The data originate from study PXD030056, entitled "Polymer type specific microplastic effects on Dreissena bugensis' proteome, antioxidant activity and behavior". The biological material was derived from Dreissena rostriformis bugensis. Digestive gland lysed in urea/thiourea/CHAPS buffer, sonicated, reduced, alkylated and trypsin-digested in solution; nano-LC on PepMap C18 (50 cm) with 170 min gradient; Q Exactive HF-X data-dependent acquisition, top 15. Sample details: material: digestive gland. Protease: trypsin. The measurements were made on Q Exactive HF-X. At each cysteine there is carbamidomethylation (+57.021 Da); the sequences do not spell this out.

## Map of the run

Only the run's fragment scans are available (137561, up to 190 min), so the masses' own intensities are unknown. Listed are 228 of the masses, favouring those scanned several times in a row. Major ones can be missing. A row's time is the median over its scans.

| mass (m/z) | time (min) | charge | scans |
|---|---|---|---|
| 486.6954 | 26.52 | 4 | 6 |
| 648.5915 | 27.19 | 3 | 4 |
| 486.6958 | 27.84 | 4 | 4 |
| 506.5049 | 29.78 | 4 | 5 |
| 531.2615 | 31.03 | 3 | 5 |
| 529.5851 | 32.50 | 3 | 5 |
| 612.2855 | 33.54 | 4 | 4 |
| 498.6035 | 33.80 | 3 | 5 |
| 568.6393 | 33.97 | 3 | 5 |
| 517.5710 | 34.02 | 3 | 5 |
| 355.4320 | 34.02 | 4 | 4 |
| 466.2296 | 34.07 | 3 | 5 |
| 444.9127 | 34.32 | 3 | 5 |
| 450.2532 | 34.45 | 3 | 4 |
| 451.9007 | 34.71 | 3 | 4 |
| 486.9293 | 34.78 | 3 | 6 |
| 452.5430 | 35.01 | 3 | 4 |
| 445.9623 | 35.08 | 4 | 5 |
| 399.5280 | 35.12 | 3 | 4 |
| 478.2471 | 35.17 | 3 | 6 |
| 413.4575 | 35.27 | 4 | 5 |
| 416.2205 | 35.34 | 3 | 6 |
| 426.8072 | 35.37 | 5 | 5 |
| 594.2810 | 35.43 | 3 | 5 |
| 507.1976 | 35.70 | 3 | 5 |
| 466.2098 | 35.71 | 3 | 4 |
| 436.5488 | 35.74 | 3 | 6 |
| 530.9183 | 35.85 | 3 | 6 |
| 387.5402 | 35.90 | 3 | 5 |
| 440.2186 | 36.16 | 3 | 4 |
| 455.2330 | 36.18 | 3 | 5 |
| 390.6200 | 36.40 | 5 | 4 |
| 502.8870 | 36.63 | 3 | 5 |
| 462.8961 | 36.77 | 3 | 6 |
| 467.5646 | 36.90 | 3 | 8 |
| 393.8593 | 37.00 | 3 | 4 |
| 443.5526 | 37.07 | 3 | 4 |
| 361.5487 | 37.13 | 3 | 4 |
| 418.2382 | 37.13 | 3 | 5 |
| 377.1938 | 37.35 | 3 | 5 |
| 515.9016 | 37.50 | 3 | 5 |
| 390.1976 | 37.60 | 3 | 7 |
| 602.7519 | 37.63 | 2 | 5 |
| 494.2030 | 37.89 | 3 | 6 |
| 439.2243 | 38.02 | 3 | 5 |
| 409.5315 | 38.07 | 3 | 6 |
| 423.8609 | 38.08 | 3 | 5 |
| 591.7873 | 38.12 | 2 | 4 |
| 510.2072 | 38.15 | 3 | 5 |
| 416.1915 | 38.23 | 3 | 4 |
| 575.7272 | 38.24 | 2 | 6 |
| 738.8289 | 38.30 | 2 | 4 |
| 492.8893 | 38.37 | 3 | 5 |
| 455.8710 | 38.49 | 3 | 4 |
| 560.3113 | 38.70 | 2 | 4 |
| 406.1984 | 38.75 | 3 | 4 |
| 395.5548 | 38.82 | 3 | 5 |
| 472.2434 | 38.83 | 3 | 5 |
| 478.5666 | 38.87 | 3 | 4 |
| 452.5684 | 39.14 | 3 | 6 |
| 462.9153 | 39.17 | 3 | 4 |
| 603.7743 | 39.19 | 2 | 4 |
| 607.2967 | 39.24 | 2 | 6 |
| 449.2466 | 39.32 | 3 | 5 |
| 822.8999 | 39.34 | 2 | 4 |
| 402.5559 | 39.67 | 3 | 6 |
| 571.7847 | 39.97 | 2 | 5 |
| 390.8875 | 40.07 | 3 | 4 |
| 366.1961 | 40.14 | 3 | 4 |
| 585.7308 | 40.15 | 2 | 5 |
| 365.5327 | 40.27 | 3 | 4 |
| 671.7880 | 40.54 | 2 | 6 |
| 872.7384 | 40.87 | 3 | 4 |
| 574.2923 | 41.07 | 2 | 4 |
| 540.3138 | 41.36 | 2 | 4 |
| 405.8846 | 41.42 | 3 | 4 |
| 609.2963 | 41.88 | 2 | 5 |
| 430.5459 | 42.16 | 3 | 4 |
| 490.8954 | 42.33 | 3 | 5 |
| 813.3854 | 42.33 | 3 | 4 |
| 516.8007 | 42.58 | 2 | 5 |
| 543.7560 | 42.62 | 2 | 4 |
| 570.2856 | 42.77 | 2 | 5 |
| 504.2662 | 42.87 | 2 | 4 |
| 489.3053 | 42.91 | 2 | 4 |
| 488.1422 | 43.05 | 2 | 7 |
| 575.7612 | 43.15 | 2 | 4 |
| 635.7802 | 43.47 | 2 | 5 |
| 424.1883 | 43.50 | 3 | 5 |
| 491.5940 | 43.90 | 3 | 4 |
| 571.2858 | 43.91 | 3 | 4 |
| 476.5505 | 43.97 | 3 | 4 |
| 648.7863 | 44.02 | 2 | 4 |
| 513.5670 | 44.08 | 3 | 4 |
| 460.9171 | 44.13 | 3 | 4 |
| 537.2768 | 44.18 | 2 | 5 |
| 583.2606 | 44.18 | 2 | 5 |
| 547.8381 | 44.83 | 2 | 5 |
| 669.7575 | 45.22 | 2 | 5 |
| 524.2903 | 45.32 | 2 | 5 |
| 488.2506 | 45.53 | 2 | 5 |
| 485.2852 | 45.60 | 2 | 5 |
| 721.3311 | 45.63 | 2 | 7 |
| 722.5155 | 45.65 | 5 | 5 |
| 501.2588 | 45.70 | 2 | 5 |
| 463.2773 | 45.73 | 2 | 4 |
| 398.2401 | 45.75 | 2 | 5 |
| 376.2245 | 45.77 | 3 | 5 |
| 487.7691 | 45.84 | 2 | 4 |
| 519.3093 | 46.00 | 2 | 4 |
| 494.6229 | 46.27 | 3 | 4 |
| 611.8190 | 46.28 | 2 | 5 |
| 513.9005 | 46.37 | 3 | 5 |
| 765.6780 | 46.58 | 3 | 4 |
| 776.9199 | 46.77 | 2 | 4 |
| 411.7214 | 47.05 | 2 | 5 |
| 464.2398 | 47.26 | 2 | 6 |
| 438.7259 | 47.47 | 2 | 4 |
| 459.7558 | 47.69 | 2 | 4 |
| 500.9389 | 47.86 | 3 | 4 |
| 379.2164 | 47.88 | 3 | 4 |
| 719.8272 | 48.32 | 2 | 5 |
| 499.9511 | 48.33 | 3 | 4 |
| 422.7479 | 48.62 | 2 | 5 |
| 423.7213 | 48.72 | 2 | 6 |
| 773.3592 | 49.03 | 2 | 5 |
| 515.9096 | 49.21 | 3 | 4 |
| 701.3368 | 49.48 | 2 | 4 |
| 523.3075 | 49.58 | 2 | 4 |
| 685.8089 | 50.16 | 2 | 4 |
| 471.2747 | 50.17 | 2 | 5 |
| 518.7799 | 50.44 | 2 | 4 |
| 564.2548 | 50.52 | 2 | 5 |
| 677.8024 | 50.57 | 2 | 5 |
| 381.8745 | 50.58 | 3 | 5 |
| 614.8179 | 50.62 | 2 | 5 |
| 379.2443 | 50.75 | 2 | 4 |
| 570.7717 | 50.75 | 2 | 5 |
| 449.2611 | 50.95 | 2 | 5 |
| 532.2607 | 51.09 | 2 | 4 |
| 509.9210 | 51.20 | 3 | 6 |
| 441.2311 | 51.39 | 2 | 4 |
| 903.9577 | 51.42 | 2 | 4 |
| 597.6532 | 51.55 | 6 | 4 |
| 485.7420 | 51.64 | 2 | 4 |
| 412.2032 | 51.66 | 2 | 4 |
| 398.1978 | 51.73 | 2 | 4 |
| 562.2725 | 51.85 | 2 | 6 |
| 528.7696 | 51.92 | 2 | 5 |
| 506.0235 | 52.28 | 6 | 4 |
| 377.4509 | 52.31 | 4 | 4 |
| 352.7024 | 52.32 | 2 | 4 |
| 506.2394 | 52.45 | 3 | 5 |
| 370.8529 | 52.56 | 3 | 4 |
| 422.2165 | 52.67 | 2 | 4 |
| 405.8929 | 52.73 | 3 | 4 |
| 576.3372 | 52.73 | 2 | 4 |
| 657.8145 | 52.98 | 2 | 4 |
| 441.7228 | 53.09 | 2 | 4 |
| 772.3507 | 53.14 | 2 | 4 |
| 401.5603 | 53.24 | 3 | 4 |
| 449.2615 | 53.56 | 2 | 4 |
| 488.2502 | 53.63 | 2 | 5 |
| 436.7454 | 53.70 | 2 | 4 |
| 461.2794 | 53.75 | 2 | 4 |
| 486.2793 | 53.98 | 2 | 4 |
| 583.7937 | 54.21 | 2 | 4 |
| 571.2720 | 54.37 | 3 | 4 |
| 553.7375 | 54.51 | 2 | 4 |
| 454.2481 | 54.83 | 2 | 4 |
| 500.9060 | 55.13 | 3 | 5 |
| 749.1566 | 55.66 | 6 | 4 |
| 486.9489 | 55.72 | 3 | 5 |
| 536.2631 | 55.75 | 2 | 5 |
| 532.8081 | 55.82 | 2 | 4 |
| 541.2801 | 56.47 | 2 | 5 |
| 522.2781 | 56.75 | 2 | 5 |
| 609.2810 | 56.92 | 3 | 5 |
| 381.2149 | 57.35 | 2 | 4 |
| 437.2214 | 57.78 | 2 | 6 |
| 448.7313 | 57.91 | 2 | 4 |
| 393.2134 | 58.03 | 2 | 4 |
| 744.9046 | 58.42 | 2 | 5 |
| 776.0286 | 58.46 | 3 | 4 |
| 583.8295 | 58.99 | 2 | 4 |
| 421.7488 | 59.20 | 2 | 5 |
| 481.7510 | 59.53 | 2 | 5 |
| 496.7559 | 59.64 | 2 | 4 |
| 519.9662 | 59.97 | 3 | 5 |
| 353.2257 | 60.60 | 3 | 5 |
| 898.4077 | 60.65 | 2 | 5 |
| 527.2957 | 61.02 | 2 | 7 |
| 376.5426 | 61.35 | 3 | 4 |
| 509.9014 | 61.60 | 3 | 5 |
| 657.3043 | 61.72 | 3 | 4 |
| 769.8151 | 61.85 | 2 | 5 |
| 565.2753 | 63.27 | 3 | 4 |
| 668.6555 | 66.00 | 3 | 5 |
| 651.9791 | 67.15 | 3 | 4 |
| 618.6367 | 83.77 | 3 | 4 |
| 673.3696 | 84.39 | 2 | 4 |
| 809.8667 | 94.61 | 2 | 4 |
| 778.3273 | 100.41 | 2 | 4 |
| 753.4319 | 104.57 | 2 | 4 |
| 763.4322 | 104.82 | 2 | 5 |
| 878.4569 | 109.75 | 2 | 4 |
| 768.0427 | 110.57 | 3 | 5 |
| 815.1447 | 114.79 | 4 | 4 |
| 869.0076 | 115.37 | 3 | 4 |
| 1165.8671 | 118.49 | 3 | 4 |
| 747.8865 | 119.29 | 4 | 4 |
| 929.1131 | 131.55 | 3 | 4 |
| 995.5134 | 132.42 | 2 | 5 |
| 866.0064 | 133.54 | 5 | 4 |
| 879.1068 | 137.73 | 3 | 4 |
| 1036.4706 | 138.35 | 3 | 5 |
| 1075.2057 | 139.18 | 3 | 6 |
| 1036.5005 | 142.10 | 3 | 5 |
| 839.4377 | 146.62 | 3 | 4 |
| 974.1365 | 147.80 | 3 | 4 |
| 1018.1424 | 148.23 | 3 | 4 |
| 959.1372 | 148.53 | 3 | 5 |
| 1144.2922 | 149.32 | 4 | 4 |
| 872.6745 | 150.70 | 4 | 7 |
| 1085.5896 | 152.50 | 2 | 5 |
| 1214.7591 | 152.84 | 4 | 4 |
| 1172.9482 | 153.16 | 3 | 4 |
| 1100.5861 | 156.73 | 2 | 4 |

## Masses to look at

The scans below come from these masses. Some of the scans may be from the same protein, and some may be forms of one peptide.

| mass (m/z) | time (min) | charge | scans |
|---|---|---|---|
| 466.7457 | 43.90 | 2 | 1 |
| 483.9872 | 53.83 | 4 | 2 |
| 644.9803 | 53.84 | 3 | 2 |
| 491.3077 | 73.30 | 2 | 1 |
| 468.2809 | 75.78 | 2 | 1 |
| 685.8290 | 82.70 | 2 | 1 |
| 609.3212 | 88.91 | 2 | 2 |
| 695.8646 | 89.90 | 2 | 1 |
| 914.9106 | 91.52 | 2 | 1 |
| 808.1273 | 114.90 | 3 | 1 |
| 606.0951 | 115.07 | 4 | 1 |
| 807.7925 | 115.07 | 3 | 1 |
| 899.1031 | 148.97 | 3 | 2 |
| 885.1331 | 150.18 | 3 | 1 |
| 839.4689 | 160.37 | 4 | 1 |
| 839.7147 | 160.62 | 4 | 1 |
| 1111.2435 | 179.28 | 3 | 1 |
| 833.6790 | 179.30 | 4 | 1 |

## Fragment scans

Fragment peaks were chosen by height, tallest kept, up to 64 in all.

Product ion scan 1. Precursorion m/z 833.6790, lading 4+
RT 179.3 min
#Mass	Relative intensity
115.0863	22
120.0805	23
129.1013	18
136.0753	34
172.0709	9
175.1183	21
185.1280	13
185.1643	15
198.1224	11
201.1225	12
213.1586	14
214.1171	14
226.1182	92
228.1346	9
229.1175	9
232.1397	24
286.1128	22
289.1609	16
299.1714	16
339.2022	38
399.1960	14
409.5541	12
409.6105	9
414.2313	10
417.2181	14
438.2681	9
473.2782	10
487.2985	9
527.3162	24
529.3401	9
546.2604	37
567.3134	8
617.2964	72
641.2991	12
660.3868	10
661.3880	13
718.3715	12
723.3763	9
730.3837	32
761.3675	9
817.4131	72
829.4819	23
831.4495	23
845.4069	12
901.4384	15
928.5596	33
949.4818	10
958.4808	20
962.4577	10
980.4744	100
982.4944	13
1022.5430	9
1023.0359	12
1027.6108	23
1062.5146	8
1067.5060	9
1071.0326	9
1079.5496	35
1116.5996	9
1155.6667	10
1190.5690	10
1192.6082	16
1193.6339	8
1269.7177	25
Possible peptides:
* LANYNDDLAEAVVKGDILPQLVYSLAEQNR (0.90)
Peak annotations: [(136.0753, "immonium Y"), (175.1183, "y1"), (185.1280, "b2"), (289.1609, "y2"), (299.1714, "b3"), (339.2022, "int. LPQ"), (414.2313, "int. KGDI"), (417.2181, "y3"), (438.2681, "int. PQLV"), (546.2604, "y4"), (617.2964, "y5"), (730.3837, "y6"), (817.4131, "y7"), (901.4384, "b17++"), (949.4818, "b18-NH3++"), (962.4577, "y8-H2O"), (980.4744, "y8"), (1062.5146, "y9-NH3"), (1079.5496, "y9")]

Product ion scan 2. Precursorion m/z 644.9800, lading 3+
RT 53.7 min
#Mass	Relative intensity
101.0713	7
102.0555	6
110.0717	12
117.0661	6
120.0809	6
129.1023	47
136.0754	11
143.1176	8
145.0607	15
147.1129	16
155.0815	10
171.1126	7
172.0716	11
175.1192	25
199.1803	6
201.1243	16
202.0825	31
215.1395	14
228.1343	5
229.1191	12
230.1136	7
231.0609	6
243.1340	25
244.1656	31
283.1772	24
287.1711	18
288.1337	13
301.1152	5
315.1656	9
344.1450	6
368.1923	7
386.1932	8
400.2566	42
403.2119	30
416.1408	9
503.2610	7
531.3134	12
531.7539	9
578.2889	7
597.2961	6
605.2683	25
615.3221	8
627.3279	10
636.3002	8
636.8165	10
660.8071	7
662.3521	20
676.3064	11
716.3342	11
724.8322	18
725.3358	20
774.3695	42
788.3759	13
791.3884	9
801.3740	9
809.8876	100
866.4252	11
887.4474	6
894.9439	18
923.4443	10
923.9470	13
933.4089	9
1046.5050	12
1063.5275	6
Possible peptides:
* SGGLAVQRDEEEMKPMR (0.99)
Peak annotations: [(101.0713, "immonium Q"), (102.0555, "immonium E"), (117.0661, "a2"), (143.1176, "int. GL-CO"), (145.0607, "b2"), (171.1126, "int. GL"), (175.1192, "y1"), (202.0825, "b3"), (228.1343, "int. VQ"), (287.1711, "a4"), (315.1656, "b4"), (368.1923, "b5-H2O"), (386.1932, "y3-NH3"), (403.2119, "y3"), (531.3134, "y4"), (636.3002, "b12++"), (660.8071, "y10++"), (662.3521, "y5"), (716.3342, "y11-NH3++"), (724.8322, "y11++"), (725.3358, "y11++ isotope"), (774.3695, "y12++"), (791.3884, "y6"), (801.3740, "y13-NH3++"), (809.8876, "y13++"), (866.4252, "y14++"), (894.9439, "y15++"), (923.4443, "y16++"), (923.9470, "y16++ isotope")]

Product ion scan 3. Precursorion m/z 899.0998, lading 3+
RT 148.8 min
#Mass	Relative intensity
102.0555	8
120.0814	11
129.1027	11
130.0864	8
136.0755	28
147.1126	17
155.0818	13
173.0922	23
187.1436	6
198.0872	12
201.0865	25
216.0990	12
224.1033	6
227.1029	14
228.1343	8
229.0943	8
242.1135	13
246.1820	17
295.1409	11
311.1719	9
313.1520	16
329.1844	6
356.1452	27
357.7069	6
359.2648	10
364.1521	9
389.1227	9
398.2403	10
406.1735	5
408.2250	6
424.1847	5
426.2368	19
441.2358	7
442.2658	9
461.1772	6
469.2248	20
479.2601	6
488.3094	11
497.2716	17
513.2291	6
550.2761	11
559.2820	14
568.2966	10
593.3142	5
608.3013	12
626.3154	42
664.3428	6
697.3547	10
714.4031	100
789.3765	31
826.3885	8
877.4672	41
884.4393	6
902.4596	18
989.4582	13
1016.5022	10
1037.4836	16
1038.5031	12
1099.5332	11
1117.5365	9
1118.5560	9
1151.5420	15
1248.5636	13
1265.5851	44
Possible peptides:
* AEPGSALAEYINTINNCYPEEIVK (0.99)
Peak annotations: [(102.0555, "immonium E"), (129.1027, "y1-H2O"), (130.0864, "y1-NH3"), (136.0755, "immonium Y"), (147.1126, "y1"), (155.0818, "int. PG"), (173.0922, "a2"), (198.0872, "int. NT-H2O"), (201.0865, "b2"), (216.0990, "int. NT"), (224.1033, "int. PGS-H2O"), (227.1029, "int. EP"), (228.1343, "int. IN"), (229.0943, "int. NN"), (242.1135, "int. PGS"), (246.1820, "y2"), (311.1719, "int. INT-H2O"), (313.1520, "int. PGSA"), (329.1844, "int. INT"), (356.1452, "int. PEE"), (357.7069, "y6++"), (359.2648, "y3"), (364.1521, "int. AEY"), (389.1227, "int. NNC"), (424.1847, "b5-H2O"), (426.2368, "int. PGSAL"), (442.2658, "int. INTI"), (488.3094, "y4"), (497.2716, "int. PGSALA"), (513.2291, "b6"), (568.2966, "int. PEEIV"), (608.3013, "b7-H2O"), (626.3154, "b7"), (697.3547, "b8"), (714.4031, "y6"), (826.3885, "b9"), (877.4672, "y7"), (989.4582, "b10"), (1037.4836, "y8"), (1118.5560, "y19-H2O++"), (1151.5420, "y9"), (1248.5636, "y10-NH3"), (1265.5851, "y10")]

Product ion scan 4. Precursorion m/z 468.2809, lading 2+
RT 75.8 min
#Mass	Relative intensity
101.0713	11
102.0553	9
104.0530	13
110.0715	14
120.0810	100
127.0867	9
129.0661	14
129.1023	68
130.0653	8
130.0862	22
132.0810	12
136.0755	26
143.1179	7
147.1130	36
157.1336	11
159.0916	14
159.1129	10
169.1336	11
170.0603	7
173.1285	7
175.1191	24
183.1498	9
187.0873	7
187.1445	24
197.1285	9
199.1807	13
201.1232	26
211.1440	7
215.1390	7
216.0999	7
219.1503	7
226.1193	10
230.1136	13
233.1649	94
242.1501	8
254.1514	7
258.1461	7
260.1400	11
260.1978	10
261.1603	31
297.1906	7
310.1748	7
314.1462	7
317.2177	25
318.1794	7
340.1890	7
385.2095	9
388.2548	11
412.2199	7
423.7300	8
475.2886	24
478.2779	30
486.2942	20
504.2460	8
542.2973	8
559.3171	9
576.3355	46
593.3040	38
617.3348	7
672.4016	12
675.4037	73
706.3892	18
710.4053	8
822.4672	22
Possible peptides:
* LFVTSAGLK (0.99)
Peak annotations: [(101.0713, "int. AG-CO"), (120.0810, "immonium F"), (129.0661, "int. AG"), (129.1023, "y1-H2O"), (130.0862, "y1-NH3"), (147.1130, "y1"), (173.1285, "int. VT-CO"), (201.1232, "int. VT"), (216.0999, "int. SAG"), (233.1649, "a2"), (242.1501, "int. AGL"), (260.1978, "y2"), (261.1603, "b2"), (317.2177, "y3"), (388.2548, "y4"), (475.2886, "y5"), (576.3355, "y6"), (675.4037, "y7"), (822.4672, "y8")]

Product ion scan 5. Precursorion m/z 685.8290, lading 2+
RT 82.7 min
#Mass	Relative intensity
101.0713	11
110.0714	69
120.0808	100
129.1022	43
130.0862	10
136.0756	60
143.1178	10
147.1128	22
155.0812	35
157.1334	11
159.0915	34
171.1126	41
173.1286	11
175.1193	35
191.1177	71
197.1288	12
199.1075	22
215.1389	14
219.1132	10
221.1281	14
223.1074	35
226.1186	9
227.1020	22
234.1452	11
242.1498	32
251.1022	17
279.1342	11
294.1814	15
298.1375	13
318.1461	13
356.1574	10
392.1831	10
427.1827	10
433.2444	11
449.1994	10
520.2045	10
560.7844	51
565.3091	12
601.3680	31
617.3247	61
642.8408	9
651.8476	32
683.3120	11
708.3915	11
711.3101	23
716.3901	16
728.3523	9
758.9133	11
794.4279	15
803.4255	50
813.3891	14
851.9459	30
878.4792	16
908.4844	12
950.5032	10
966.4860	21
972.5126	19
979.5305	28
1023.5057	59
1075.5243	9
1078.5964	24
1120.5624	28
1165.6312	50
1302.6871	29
Possible peptides:
* YSPGYSDALLER (0.99)
Peak annotations: [(136.0756, "immonium Y"), (175.1193, "y1"), (223.1074, "a2"), (251.1022, "b2"), (318.1461, "int. PGY"), (520.2045, "int. PGYSD"), (560.7844, "y10++"), (601.3680, "y5"), (716.3901, "y6"), (803.4255, "y7"), (966.4860, "y8"), (1023.5057, "y9"), (1120.5624, "y10")]

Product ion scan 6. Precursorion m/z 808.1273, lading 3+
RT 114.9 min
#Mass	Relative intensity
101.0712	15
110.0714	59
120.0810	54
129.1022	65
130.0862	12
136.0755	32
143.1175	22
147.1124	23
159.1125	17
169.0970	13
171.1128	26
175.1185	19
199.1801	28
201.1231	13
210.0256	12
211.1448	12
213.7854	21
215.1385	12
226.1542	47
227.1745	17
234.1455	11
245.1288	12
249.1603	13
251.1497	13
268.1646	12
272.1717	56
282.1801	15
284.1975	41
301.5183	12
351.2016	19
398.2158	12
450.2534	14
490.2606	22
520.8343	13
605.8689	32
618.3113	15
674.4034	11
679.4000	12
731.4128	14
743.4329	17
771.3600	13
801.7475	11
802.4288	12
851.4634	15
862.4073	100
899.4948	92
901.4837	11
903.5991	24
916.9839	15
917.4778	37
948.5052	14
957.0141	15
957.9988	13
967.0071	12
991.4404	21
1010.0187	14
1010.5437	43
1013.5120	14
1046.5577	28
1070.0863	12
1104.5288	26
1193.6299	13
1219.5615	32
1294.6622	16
Possible peptides:
* LGLPKPALLHSTFFPALQGAQSK with an M+1 precursor (0.99)
Peak annotations: [(101.0712, "immonium Q"), (110.0714, "immonium H"), (120.0810, "immonium F"), (129.1022, "y1-H2O"), (130.0862, "y1-NH3"), (143.1175, "a2"), (147.1124, "y1"), (171.1128, "b2"), (234.1455, "y2"), (268.1646, "int. GLP"), (282.1801, "int. PAL"), (284.1975, "b3"), (450.2534, "y9++"), (490.2606, "y5"), (520.8343, "b10++"), (605.8689, "b12-H2O++"), (618.3113, "y6"), (679.4000, "b13-H2O++"), (731.4128, "y7"), (802.4288, "y8"), (899.4948, "y9"), (903.5991, "b9"), (948.5052, "y18-NH3++"), (957.0141, "y18++"), (1046.5577, "y10"), (1193.6299, "y11"), (1294.6622, "y12")]

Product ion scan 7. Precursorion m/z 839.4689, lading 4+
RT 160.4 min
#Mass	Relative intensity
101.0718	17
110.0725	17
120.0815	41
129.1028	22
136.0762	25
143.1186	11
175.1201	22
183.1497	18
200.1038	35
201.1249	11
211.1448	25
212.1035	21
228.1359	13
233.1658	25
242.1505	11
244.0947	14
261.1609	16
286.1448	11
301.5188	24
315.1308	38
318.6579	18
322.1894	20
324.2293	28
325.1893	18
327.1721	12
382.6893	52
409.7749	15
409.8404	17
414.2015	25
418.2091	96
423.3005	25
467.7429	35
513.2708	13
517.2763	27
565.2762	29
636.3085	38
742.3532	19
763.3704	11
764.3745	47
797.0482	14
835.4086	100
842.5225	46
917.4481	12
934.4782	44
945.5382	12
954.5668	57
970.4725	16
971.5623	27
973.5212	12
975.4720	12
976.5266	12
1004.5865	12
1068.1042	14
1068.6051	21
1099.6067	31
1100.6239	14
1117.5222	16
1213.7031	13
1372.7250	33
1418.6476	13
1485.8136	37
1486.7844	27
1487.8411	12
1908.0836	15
Possible peptides:
* HNAELAQAVVDAGAVPLLVLCIQEPELSLKR with an M+1 precursor (0.90)
Peak annotations: [(101.0718, "immonium Q"), (110.0725, "immonium H"), (175.1201, "y1"), (183.1497, "int. PL-CO"), (200.1038, "int. AQ"), (201.1249, "int. LS"), (211.1448, "int. PL"), (228.1359, "int. GAV"), (242.1505, "int. IQ"), (244.0947, "int. DAG"), (315.1308, "int. NAE"), (318.6579, "b6++"), (324.2293, "int. PLL"), (325.1893, "int. GAVP"), (382.6893, "b7++"), (418.2091, "b8++"), (423.3005, "int. VPLL"), (467.7429, "b9++"), (517.2763, "b10++"), (565.2762, "b5"), (636.3085, "b6"), (764.3745, "b7"), (835.4086, "b8"), (842.5225, "y7"), (917.4481, "b9-NH3"), (934.4782, "b9"), (945.5382, "y16-H2O++"), (954.5668, "y16++"), (971.5623, "y8"), (1068.1042, "y19++"), (1068.6051, "y19++ isotope"), (1099.6067, "y9"), (1372.7250, "y11"), (1485.8136, "y12"), (1908.0836, "y16")]

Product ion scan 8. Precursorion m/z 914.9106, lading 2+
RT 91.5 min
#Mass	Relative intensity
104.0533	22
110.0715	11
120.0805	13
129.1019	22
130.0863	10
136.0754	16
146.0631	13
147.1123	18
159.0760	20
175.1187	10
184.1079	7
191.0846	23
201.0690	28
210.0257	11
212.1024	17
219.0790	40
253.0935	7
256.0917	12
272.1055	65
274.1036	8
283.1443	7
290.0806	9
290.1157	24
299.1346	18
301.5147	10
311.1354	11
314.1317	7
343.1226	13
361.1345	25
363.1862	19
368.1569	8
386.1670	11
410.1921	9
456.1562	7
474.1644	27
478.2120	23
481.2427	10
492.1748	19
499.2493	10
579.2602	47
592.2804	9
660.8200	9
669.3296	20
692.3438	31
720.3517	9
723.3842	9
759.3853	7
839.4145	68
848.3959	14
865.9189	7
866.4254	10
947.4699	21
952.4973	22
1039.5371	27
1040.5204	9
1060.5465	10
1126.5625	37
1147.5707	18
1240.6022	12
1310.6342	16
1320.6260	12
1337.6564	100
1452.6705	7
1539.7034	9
Possible peptides:
* MSASDPNSSIFLTDTDK (0.90)
Peak annotations: [(104.0533, "immonium M"), (120.0805, "immonium F"), (129.1019, "y1-H2O"), (130.0863, "y1-NH3"), (147.1123, "y1"), (159.0760, "int. SA"), (184.1079, "int. PN-CO"), (191.0846, "a2"), (201.0690, "b2-H2O"), (212.1024, "int. PN"), (219.0790, "b2"), (256.0917, "int. ASD-H2O"), (272.1055, "b3-H2O"), (274.1036, "int. ASD"), (290.1157, "b3"), (299.1346, "int. PNS"), (361.1345, "int. SASD"), (363.1862, "y3"), (386.1670, "int. PNSS"), (474.1644, "b5-H2O"), (478.2120, "y4"), (492.1748, "b5"), (499.2493, "int. PNSSI"), (579.2602, "y5"), (660.8200, "y12-NH3++"), (669.3296, "y12++"), (692.3438, "y6"), (839.4145, "y7"), (952.4973, "y8"), (1039.5371, "y9"), (1126.5625, "y10"), (1240.6022, "y11"), (1320.6260, "y12-NH3"), (1337.6564, "y12"), (1452.6705, "y13"), (1539.7034, "y14")]

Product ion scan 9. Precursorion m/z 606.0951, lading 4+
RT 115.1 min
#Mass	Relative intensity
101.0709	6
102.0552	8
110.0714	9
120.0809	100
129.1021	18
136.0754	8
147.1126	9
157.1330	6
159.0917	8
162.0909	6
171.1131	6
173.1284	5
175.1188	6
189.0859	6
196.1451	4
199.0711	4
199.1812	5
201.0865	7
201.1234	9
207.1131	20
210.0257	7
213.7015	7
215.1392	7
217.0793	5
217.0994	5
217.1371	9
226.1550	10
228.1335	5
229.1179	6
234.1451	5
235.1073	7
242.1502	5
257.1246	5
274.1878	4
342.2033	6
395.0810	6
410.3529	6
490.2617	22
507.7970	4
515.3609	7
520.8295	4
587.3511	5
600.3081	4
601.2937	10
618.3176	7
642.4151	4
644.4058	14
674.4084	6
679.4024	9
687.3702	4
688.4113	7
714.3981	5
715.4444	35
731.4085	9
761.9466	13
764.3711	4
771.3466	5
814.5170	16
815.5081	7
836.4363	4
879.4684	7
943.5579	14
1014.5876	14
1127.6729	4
Possible peptides:
* LGLPKPALLHSTFFPALQGAQSK (0.90)
Peak annotations: [(101.0709, "immonium Q"), (110.0714, "immonium H"), (120.0809, "immonium F"), (129.1021, "y1-H2O"), (147.1126, "y1"), (171.1131, "b2"), (234.1451, "y2"), (257.1246, "int. QGA"), (490.2617, "y5"), (520.8295, "b10++"), (600.3081, "y6-H2O"), (601.2937, "y6-NH3"), (618.3176, "y6"), (679.4024, "b13-H2O++"), (688.4113, "b13++"), (731.4085, "y7"), (761.9466, "b14++"), (1127.6729, "b11")]

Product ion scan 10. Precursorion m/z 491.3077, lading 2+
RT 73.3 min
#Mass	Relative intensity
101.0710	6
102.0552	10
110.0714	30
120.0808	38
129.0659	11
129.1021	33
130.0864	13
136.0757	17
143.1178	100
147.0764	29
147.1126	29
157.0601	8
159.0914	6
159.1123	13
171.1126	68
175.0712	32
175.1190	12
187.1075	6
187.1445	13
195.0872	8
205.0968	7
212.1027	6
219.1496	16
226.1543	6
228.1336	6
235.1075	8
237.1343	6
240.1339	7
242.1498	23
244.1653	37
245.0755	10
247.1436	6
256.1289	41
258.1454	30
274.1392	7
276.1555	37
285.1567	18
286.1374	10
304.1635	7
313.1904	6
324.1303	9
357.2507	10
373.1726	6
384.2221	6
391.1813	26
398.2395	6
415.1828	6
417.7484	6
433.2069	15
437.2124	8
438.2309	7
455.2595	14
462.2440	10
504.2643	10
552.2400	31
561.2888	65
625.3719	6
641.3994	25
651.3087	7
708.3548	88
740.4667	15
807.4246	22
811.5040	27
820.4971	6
Possible peptides:
* AVAVANVLPK (0.99)
Peak annotations: [(129.1021, "y1-H2O"), (130.0864, "y1-NH3"), (143.1178, "a2"), (147.1126, "y1"), (171.1126, "b2"), (226.1543, "y2-H2O"), (242.1498, "b3"), (244.1653, "y2"), (285.1567, "int. VAN"), (357.2507, "y3"), (384.2221, "int. VANV"), (398.2395, "int. ANVL"), (625.3719, "b7"), (641.3994, "y6"), (740.4667, "y7"), (811.5040, "y8")]
Further peaks fit a co-eluting peptide: SSVFGLDEK, 2+, precursor 491.25. Ions: b2 175.0712, b3 274.1392, y2 276.1555, y3 391.1813, y4 504.2643, y5 561.2888, y6 708.3548, y7 807.4246

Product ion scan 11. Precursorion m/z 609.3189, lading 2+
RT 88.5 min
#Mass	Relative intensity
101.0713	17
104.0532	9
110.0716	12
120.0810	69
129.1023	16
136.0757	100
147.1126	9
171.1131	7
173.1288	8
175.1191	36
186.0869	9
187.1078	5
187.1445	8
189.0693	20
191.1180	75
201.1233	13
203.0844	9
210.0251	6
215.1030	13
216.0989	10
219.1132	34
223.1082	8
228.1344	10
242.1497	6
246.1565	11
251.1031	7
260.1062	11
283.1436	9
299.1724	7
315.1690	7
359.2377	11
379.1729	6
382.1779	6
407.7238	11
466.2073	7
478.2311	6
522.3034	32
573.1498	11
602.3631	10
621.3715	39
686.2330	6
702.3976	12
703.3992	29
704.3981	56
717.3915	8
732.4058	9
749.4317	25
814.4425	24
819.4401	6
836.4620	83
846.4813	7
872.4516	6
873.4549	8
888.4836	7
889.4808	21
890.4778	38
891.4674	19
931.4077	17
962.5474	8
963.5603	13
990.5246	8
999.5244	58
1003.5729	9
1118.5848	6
Possible peptides:
* AFYSQVYLAR (0.99)
Peak annotations: [(101.0713, "immonium Q"), (120.0810, "immonium F"), (136.0757, "immonium Y"), (175.1191, "y1"), (191.1180, "a2"), (216.0989, "int. SQ"), (219.1132, "b2"), (223.1082, "int. YS-CO"), (228.1344, "int. QV"), (246.1565, "y2"), (251.1031, "int. YS"), (315.1690, "int. SQV"), (359.2377, "y3"), (382.1779, "b3"), (478.2311, "int. YSQV"), (522.3034, "y4"), (621.3715, "y5"), (732.4058, "y6-NH3"), (749.4317, "y6"), (819.4401, "y7-NH3"), (836.4620, "y7"), (999.5244, "y8")]

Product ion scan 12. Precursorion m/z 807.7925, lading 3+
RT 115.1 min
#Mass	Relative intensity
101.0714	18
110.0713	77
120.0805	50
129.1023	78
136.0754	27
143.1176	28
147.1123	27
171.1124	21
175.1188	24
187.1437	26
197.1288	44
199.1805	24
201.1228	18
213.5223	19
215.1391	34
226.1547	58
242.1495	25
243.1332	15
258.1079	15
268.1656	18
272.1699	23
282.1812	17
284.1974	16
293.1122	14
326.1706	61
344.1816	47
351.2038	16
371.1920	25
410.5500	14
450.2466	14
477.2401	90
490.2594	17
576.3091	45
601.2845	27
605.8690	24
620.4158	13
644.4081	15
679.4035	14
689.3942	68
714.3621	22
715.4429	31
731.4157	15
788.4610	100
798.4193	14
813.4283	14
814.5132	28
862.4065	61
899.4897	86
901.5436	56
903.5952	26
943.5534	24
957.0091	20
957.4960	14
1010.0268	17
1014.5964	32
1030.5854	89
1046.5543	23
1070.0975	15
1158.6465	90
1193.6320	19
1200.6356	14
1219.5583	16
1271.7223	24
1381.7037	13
The same neutral mass as scan 9, at another charge and at about the same time. The peaks in common include scan 9's b2, y1 and y5.
Possible peptides:
* LGLPKPALLHSTFFPALQGAQSK (0.99)
Peak annotations: [(101.0714, "immonium Q"), (110.0713, "immonium H"), (120.0805, "immonium F"), (129.1023, "y1-H2O"), (143.1176, "a2"), (147.1123, "y1"), (171.1124, "b2"), (268.1656, "int. GLP"), (282.1812, "int. PAL"), (284.1974, "b3"), (450.2466, "y9++"), (490.2594, "y5"), (601.2845, "y6-NH3"), (605.8690, "b12-H2O++"), (679.4035, "b13-H2O++"), (714.3621, "y7-NH3"), (899.4897, "y9"), (903.5952, "b9"), (957.0091, "y18++"), (1030.5854, "b20++"), (1046.5543, "y10"), (1193.6320, "y11"), (1381.7037, "y13")]

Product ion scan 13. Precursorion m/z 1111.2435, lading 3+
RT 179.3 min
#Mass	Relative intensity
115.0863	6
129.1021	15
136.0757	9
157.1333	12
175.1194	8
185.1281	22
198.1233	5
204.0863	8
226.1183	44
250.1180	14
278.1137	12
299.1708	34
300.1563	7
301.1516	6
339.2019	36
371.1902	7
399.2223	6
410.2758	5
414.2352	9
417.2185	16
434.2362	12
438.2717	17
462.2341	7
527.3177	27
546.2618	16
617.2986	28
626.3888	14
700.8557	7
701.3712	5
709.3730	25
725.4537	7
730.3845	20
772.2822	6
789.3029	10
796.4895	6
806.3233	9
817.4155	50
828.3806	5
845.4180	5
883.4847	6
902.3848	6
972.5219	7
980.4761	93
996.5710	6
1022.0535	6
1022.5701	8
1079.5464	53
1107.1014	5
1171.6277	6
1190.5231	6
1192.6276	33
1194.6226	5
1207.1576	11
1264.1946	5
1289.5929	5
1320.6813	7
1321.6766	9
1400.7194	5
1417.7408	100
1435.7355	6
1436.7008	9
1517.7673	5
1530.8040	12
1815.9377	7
The same neutral mass as scan 1, in a different charge state and at about the same time. Recurring here: scan 1's y1, y3, y4, y5, y6, y7, y8 and y9.
Possible peptides:
* LANYNDDLAEAVVKGDILPQLVYSLAEQNR (0.99)
Peak annotations: [(136.0757, "immonium Y"), (157.1333, "a2"), (175.1194, "y1"), (185.1281, "b2"), (198.1233, "int. PQ-CO"), (226.1183, "int. PQ"), (250.1180, "int. NY-CO"), (278.1137, "int. NY"), (299.1708, "b3"), (300.1563, "int. DLA"), (301.1516, "int. KGD"), (339.2019, "int. LPQ"), (371.1902, "int. AEAV"), (399.2223, "int. EAVV"), (414.2352, "int. KGDI"), (417.2185, "y3"), (434.2362, "a4"), (438.2717, "int. PQLV"), (462.2341, "b4"), (546.2618, "y4"), (617.2986, "y5"), (700.8557, "y12-NH3++"), (709.3730, "y12++"), (730.3845, "y6"), (789.3029, "b7-NH3"), (806.3233, "b7"), (817.4155, "y7"), (902.3848, "b8-NH3"), (972.5219, "y17++"), (980.4761, "y8"), (1022.0535, "y18++"), (1079.5464, "y9"), (1107.1014, "y20++"), (1171.6277, "y21++"), (1190.5231, "b11"), (1192.6276, "y10"), (1207.1576, "y22++"), (1289.5929, "b12"), (1320.6813, "y11"), (1321.6766, "y11 isotope"), (1400.7194, "y12-NH3"), (1417.7408, "y12"), (1435.7355, "y26++"), (1530.8040, "y13"), (1815.9377, "y16")]

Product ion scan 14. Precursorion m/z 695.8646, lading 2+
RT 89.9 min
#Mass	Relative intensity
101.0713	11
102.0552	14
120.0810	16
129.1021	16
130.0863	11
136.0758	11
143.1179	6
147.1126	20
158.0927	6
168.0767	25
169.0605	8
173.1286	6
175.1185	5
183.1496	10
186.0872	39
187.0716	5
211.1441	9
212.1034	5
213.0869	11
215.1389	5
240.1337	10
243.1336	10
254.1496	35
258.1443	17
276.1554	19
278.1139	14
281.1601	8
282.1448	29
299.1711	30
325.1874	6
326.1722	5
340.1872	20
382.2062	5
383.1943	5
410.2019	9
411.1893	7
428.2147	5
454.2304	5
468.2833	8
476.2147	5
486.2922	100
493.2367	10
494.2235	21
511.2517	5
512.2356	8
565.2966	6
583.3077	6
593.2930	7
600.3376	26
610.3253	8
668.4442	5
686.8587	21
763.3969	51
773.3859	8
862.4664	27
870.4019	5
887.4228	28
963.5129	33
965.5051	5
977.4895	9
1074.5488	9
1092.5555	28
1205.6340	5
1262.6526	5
Possible peptides:
* QGIETVYNPLEK (0.99)
Peak annotations: [(101.0713, "a1"), (102.0552, "immonium E"), (129.1021, "y1-H2O"), (130.0863, "y1-NH3"), (136.0758, "immonium Y"), (147.1126, "y1"), (158.0927, "a2"), (168.0767, "b2-H2O"), (169.0605, "b2-NH3"), (183.1496, "int. PL-CO"), (186.0872, "b2"), (211.1441, "int. PL"), (212.1034, "int. NP"), (215.1389, "int. IE-CO"), (243.1336, "int. IE"), (258.1443, "y2-H2O"), (276.1554, "y2"), (278.1139, "int. YN"), (281.1601, "b3-H2O"), (282.1448, "b3-NH3"), (299.1711, "b3"), (325.1874, "int. NPL"), (340.1872, "int. PLE"), (382.2062, "y6++"), (410.2019, "b4-H2O"), (411.1893, "b4-NH3"), (428.2147, "b4"), (454.2304, "int. NPLE"), (468.2833, "y4-H2O"), (486.2922, "y4"), (511.2517, "b5-H2O"), (512.2356, "b5-NH3"), (583.3077, "y5-NH3"), (600.3376, "y5"), (610.3253, "b6-H2O"), (686.8587, "parent-H2O++"), (763.3969, "y6"), (773.3859, "b7-H2O"), (862.4664, "y7"), (887.4228, "b8-H2O"), (963.5129, "y8"), (1074.5488, "y9-H2O"), (1092.5555, "y9"), (1205.6340, "y10"), (1262.6526, "y11")]

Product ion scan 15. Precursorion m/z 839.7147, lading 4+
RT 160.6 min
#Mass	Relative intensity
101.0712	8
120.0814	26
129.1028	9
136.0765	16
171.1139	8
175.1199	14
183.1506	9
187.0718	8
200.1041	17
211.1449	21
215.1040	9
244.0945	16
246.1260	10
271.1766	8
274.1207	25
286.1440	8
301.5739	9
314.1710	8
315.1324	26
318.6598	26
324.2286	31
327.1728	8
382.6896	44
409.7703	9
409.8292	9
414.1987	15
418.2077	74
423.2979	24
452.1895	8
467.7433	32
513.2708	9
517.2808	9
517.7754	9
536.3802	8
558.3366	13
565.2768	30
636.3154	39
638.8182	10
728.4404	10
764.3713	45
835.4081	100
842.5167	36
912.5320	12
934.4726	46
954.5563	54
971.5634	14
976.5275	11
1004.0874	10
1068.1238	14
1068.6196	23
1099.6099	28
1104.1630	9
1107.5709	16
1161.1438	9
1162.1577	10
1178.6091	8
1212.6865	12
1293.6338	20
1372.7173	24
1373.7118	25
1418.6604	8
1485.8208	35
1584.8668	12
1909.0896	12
Possible peptides:
* HNAELAQAVVDAGAVPLLVLCIQEPELSLKR with an M+2 precursor (0.99)
Peak annotations: [(101.0712, "immonium Q"), (171.1139, "int. AV"), (175.1199, "y1"), (183.1506, "int. PL-CO"), (187.0718, "int. DA"), (200.1041, "int. AQ"), (211.1449, "int. PL"), (215.1040, "int. VD"), (244.0945, "int. DAG"), (246.1260, "int. LC-CO"), (274.1207, "int. LC"), (314.1710, "int. AEL"), (315.1324, "int. NAE"), (318.6598, "b6++"), (324.2286, "int. PLL"), (382.6896, "b7++"), (418.2077, "b8++"), (423.2979, "int. VPLL"), (452.1895, "b4"), (467.7433, "b9++"), (517.2808, "b10++"), (536.3802, "int. PLLVL"), (565.2768, "b5"), (636.3154, "b6"), (638.8182, "b13++"), (728.4404, "y6-NH3"), (764.3713, "b7"), (835.4081, "b8"), (842.5167, "y7"), (934.4726, "b9"), (954.5563, "y16++"), (971.5634, "y8"), (1004.0874, "y17++"), (1068.1238, "y19++"), (1068.6196, "y19++ isotope"), (1099.6099, "y9"), (1161.1438, "y21++"), (1212.6865, "y10"), (1372.7173, "y11"), (1373.7118, "y11 isotope"), (1485.8208, "y12"), (1584.8668, "y13")]

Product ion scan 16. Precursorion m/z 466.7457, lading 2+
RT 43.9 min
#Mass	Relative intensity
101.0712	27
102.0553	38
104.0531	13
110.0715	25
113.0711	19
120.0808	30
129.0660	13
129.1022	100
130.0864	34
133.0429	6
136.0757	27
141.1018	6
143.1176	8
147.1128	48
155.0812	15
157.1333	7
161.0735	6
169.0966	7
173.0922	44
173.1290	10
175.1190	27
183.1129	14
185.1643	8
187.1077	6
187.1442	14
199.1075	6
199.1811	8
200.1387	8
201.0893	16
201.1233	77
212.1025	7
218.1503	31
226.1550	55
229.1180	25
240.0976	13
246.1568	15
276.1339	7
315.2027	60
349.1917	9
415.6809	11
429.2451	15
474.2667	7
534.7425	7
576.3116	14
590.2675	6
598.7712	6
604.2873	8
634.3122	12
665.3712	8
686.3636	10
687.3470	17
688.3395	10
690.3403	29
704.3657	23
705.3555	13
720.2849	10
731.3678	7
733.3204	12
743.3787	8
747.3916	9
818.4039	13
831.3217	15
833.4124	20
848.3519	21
Possible peptides:
* VEQFNPKA (0.98)
Peak annotations: [(101.0712, "immonium Q"), (102.0553, "immonium E"), (120.0808, "immonium F"), (200.1387, "y2-H2O"), (201.1233, "a2"), (218.1503, "y2"), (229.1180, "b2"), (315.2027, "y3"), (429.2451, "y4"), (576.3116, "y5"), (687.3470, "y6-NH3"), (704.3657, "y6"), (833.4124, "y7")]

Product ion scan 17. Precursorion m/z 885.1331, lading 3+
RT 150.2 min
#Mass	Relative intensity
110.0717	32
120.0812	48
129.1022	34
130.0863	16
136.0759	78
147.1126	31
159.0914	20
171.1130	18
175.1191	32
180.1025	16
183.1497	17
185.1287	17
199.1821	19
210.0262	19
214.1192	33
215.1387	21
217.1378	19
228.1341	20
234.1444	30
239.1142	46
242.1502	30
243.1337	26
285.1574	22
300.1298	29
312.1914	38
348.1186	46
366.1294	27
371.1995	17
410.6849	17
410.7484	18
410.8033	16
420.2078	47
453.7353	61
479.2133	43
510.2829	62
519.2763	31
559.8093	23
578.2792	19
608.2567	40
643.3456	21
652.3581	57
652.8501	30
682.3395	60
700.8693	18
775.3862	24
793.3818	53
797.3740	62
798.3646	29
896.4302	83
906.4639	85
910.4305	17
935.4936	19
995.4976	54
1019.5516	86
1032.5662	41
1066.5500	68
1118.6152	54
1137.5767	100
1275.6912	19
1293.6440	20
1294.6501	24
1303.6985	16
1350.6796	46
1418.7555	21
Possible peptides:
* HTPELSQLIVNAGGVAAVVDYVGESK (0.99)
Peak annotations: [(110.0717, "immonium H"), (129.1022, "y1-H2O"), (130.0863, "y1-NH3"), (136.0759, "immonium Y"), (147.1126, "y1"), (171.1130, "int. VA"), (214.1192, "int. VN"), (215.1387, "int. EL-CO"), (228.1341, "int. GVA"), (234.1444, "y2"), (239.1142, "b2"), (242.1502, "int. QL"), (243.1337, "int. EL"), (285.1574, "int. VNA"), (300.1298, "int. NAGG"), (420.2078, "y4"), (453.7353, "b8++"), (510.2829, "b9++"), (519.2763, "y5"), (559.8093, "b10++"), (643.3456, "b12-H2O++"), (652.3581, "b12++"), (682.3395, "y6"), (700.8693, "b14-NH3++"), (775.3862, "b7-H2O"), (793.3818, "b7"), (797.3740, "y7"), (896.4302, "y8"), (906.4639, "b8"), (995.4976, "y9"), (1019.5516, "b9"), (1066.5500, "y10"), (1118.6152, "b10"), (1137.5767, "y11"), (1293.6440, "y13"), (1294.6501, "y13 isotope"), (1303.6985, "b12"), (1350.6796, "y14")]

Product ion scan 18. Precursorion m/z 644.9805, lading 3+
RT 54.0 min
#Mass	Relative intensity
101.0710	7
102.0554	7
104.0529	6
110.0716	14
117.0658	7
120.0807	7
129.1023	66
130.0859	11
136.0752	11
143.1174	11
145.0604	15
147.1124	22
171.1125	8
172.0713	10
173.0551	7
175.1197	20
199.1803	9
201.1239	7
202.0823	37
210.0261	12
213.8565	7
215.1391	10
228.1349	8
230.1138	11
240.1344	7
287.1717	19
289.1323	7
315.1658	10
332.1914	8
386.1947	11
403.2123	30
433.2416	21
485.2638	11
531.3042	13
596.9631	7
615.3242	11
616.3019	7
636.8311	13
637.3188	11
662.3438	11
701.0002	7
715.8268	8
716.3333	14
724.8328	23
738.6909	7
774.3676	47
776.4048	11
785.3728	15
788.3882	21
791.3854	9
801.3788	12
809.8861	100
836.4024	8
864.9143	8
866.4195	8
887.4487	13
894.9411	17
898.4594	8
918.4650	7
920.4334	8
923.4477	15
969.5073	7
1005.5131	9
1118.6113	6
The same precursor as scan 2 and at about the same time. Recurring here: that scan's y5, y6, y11++, y12++, y13++, y14++, y15++ and y16++.
Possible peptides:
* SGGLAVQRDEEEMKPMR (0.99)
Peak annotations: [(101.0710, "immonium Q"), (102.0554, "immonium E"), (104.0529, "immonium M"), (117.0658, "a2"), (143.1174, "int. GL-CO"), (145.0604, "b2"), (171.1125, "int. GL"), (175.1197, "y1"), (202.0823, "b3"), (228.1349, "int. VQ"), (287.1717, "a4"), (289.1323, "y2-NH3"), (315.1658, "b4"), (403.2123, "y3"), (485.2638, "b6"), (531.3042, "y4"), (596.9631, "y15+++"), (662.3438, "y5"), (715.8268, "y11-H2O++"), (724.8328, "y11++"), (774.3676, "y12++"), (791.3854, "y6"), (801.3788, "y13-NH3++"), (809.8861, "y13++"), (866.4195, "y14++"), (894.9411, "y15++"), (920.4334, "y7"), (923.4477, "y16++")]

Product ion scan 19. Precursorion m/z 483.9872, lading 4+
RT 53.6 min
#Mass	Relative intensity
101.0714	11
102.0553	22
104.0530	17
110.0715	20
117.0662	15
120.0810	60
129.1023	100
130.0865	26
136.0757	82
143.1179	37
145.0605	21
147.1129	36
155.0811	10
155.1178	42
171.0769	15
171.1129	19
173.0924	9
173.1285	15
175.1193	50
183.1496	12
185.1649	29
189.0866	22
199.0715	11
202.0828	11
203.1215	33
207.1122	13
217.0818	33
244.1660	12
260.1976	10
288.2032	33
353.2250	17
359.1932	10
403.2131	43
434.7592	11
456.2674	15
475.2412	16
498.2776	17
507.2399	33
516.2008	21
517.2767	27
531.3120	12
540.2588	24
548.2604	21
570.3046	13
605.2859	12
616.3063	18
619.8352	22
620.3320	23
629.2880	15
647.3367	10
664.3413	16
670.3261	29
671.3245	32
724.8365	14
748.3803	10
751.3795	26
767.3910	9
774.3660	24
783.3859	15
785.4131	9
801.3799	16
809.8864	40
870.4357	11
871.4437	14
The same neutral mass as scan 18, at another charge and at about the same time. The peaks in common include that scan's b2, b3, y1, y3, y4, y11++, y12++ and y13++.
Possible peptides:
* SGGLAVQRDEEEMKPMR (0.99)
Peak annotations: [(101.0714, "immonium Q"), (102.0553, "immonium E"), (104.0530, "immonium M"), (117.0662, "a2"), (145.0605, "b2"), (175.1193, "y1"), (202.0828, "b3"), (403.2131, "y3"), (531.3120, "y4"), (540.2588, "y13+++"), (724.8365, "y11++"), (774.3660, "y12++"), (801.3799, "y13-NH3++"), (809.8864, "y13++")]

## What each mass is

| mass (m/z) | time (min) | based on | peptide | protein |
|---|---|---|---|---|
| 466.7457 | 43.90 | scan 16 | VEQFNPKA | Sperm-associated antigen 6 (A0A9D4C1Y7) |
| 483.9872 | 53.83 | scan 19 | SGGLAVQRDEEEMKPMR | Major facilitator superfamily (MFS) profile domain-containing protein (A0A9D4GJD3) |
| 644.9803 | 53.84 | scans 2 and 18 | SGGLAVQRDEEEMKPMR | Major facilitator superfamily (MFS) profile domain-containing protein (A0A9D4GJD3) |
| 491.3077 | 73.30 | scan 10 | AVAVANVLPK | Sperm-associated antigen 6 (A0A9D4C1Y7) |
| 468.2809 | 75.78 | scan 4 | LFVTSAGLK | Sperm-associated antigen 6 (A0A9D4C1Y7) |
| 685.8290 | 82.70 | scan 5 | YSPGYSDALLER | Sperm-associated antigen 6 (A0A9D4C1Y7) |
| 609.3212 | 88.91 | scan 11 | AFYSQVYLAR | Major facilitator superfamily (MFS) profile domain-containing protein (A0A9D4GJD3) |
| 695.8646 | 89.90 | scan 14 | QGIETVYNPLEK | Major facilitator superfamily (MFS) profile domain-containing protein (A0A9D4GJD3) |
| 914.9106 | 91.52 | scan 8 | MSASDPNSSIFLTDTDK | Tryptophan--tRNA ligase, cytoplasmic (A0A9D4R5M3) |
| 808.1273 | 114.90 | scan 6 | LGLPKPALLHSTFFPALQGAQSK with an M+1 precursor | Tryptophan--tRNA ligase, cytoplasmic (A0A9D4R5M3) |
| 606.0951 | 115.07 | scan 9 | LGLPKPALLHSTFFPALQGAQSK | Tryptophan--tRNA ligase, cytoplasmic (A0A9D4R5M3) |
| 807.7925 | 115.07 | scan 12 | LGLPKPALLHSTFFPALQGAQSK | Tryptophan--tRNA ligase, cytoplasmic (A0A9D4R5M3) |
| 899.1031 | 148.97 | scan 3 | AEPGSALAEYINTINNCYPEEIVK | Sperm-associated antigen 6 (A0A9D4C1Y7) |
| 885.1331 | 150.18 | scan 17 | HTPELSQLIVNAGGVAAVVDYVGESK | Sperm-associated antigen 6 (A0A9D4C1Y7) |
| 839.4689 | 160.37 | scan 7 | HNAELAQAVVDAGAVPLLVLCIQEPELSLKR with an M+1 precursor | Sperm-associated antigen 6 (A0A9D4C1Y7) |
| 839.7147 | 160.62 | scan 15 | HNAELAQAVVDAGAVPLLVLCIQEPELSLKR with an M+2 precursor | Sperm-associated antigen 6 (A0A9D4C1Y7) |
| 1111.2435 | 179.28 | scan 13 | LANYNDDLAEAVVKGDILPQLVYSLAEQNR | Sperm-associated antigen 6 (A0A9D4C1Y7) |
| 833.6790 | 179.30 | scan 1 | LANYNDDLAEAVVKGDILPQLVYSLAEQNR | Sperm-associated antigen 6 (A0A9D4C1Y7) |

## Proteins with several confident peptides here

- Scans 1, 3, 4, 5, 7, 10, 13, 15, 16 and 17: 8 peptides of Sperm-associated antigen 6 (DPMN_058393, A0A9D4C1Y7, Dreissena polymorpha). These scans cover residues 68-97, 155-185, 281-306, 373-382, 449-457, 464-487 and 489-508 of its 508 residues.
- Scans 2, 11, 14, 18 and 19: 3 peptides of Major facilitator superfamily (MFS) profile domain-containing protein (DPMN_119543, A0A9D4GJD3, Dreissena polymorpha). These scans cover residues 43-64 and 544-560 of its 565 residues.
- Scans 6, 8, 9 and 12: 2 peptides of Tryptophan--tRNA ligase, cytoplasmic (DPMN_097311, A0A9D4R5M3, Dreissena polymorpha). These scans cover residues 266-305 of its 409 residues.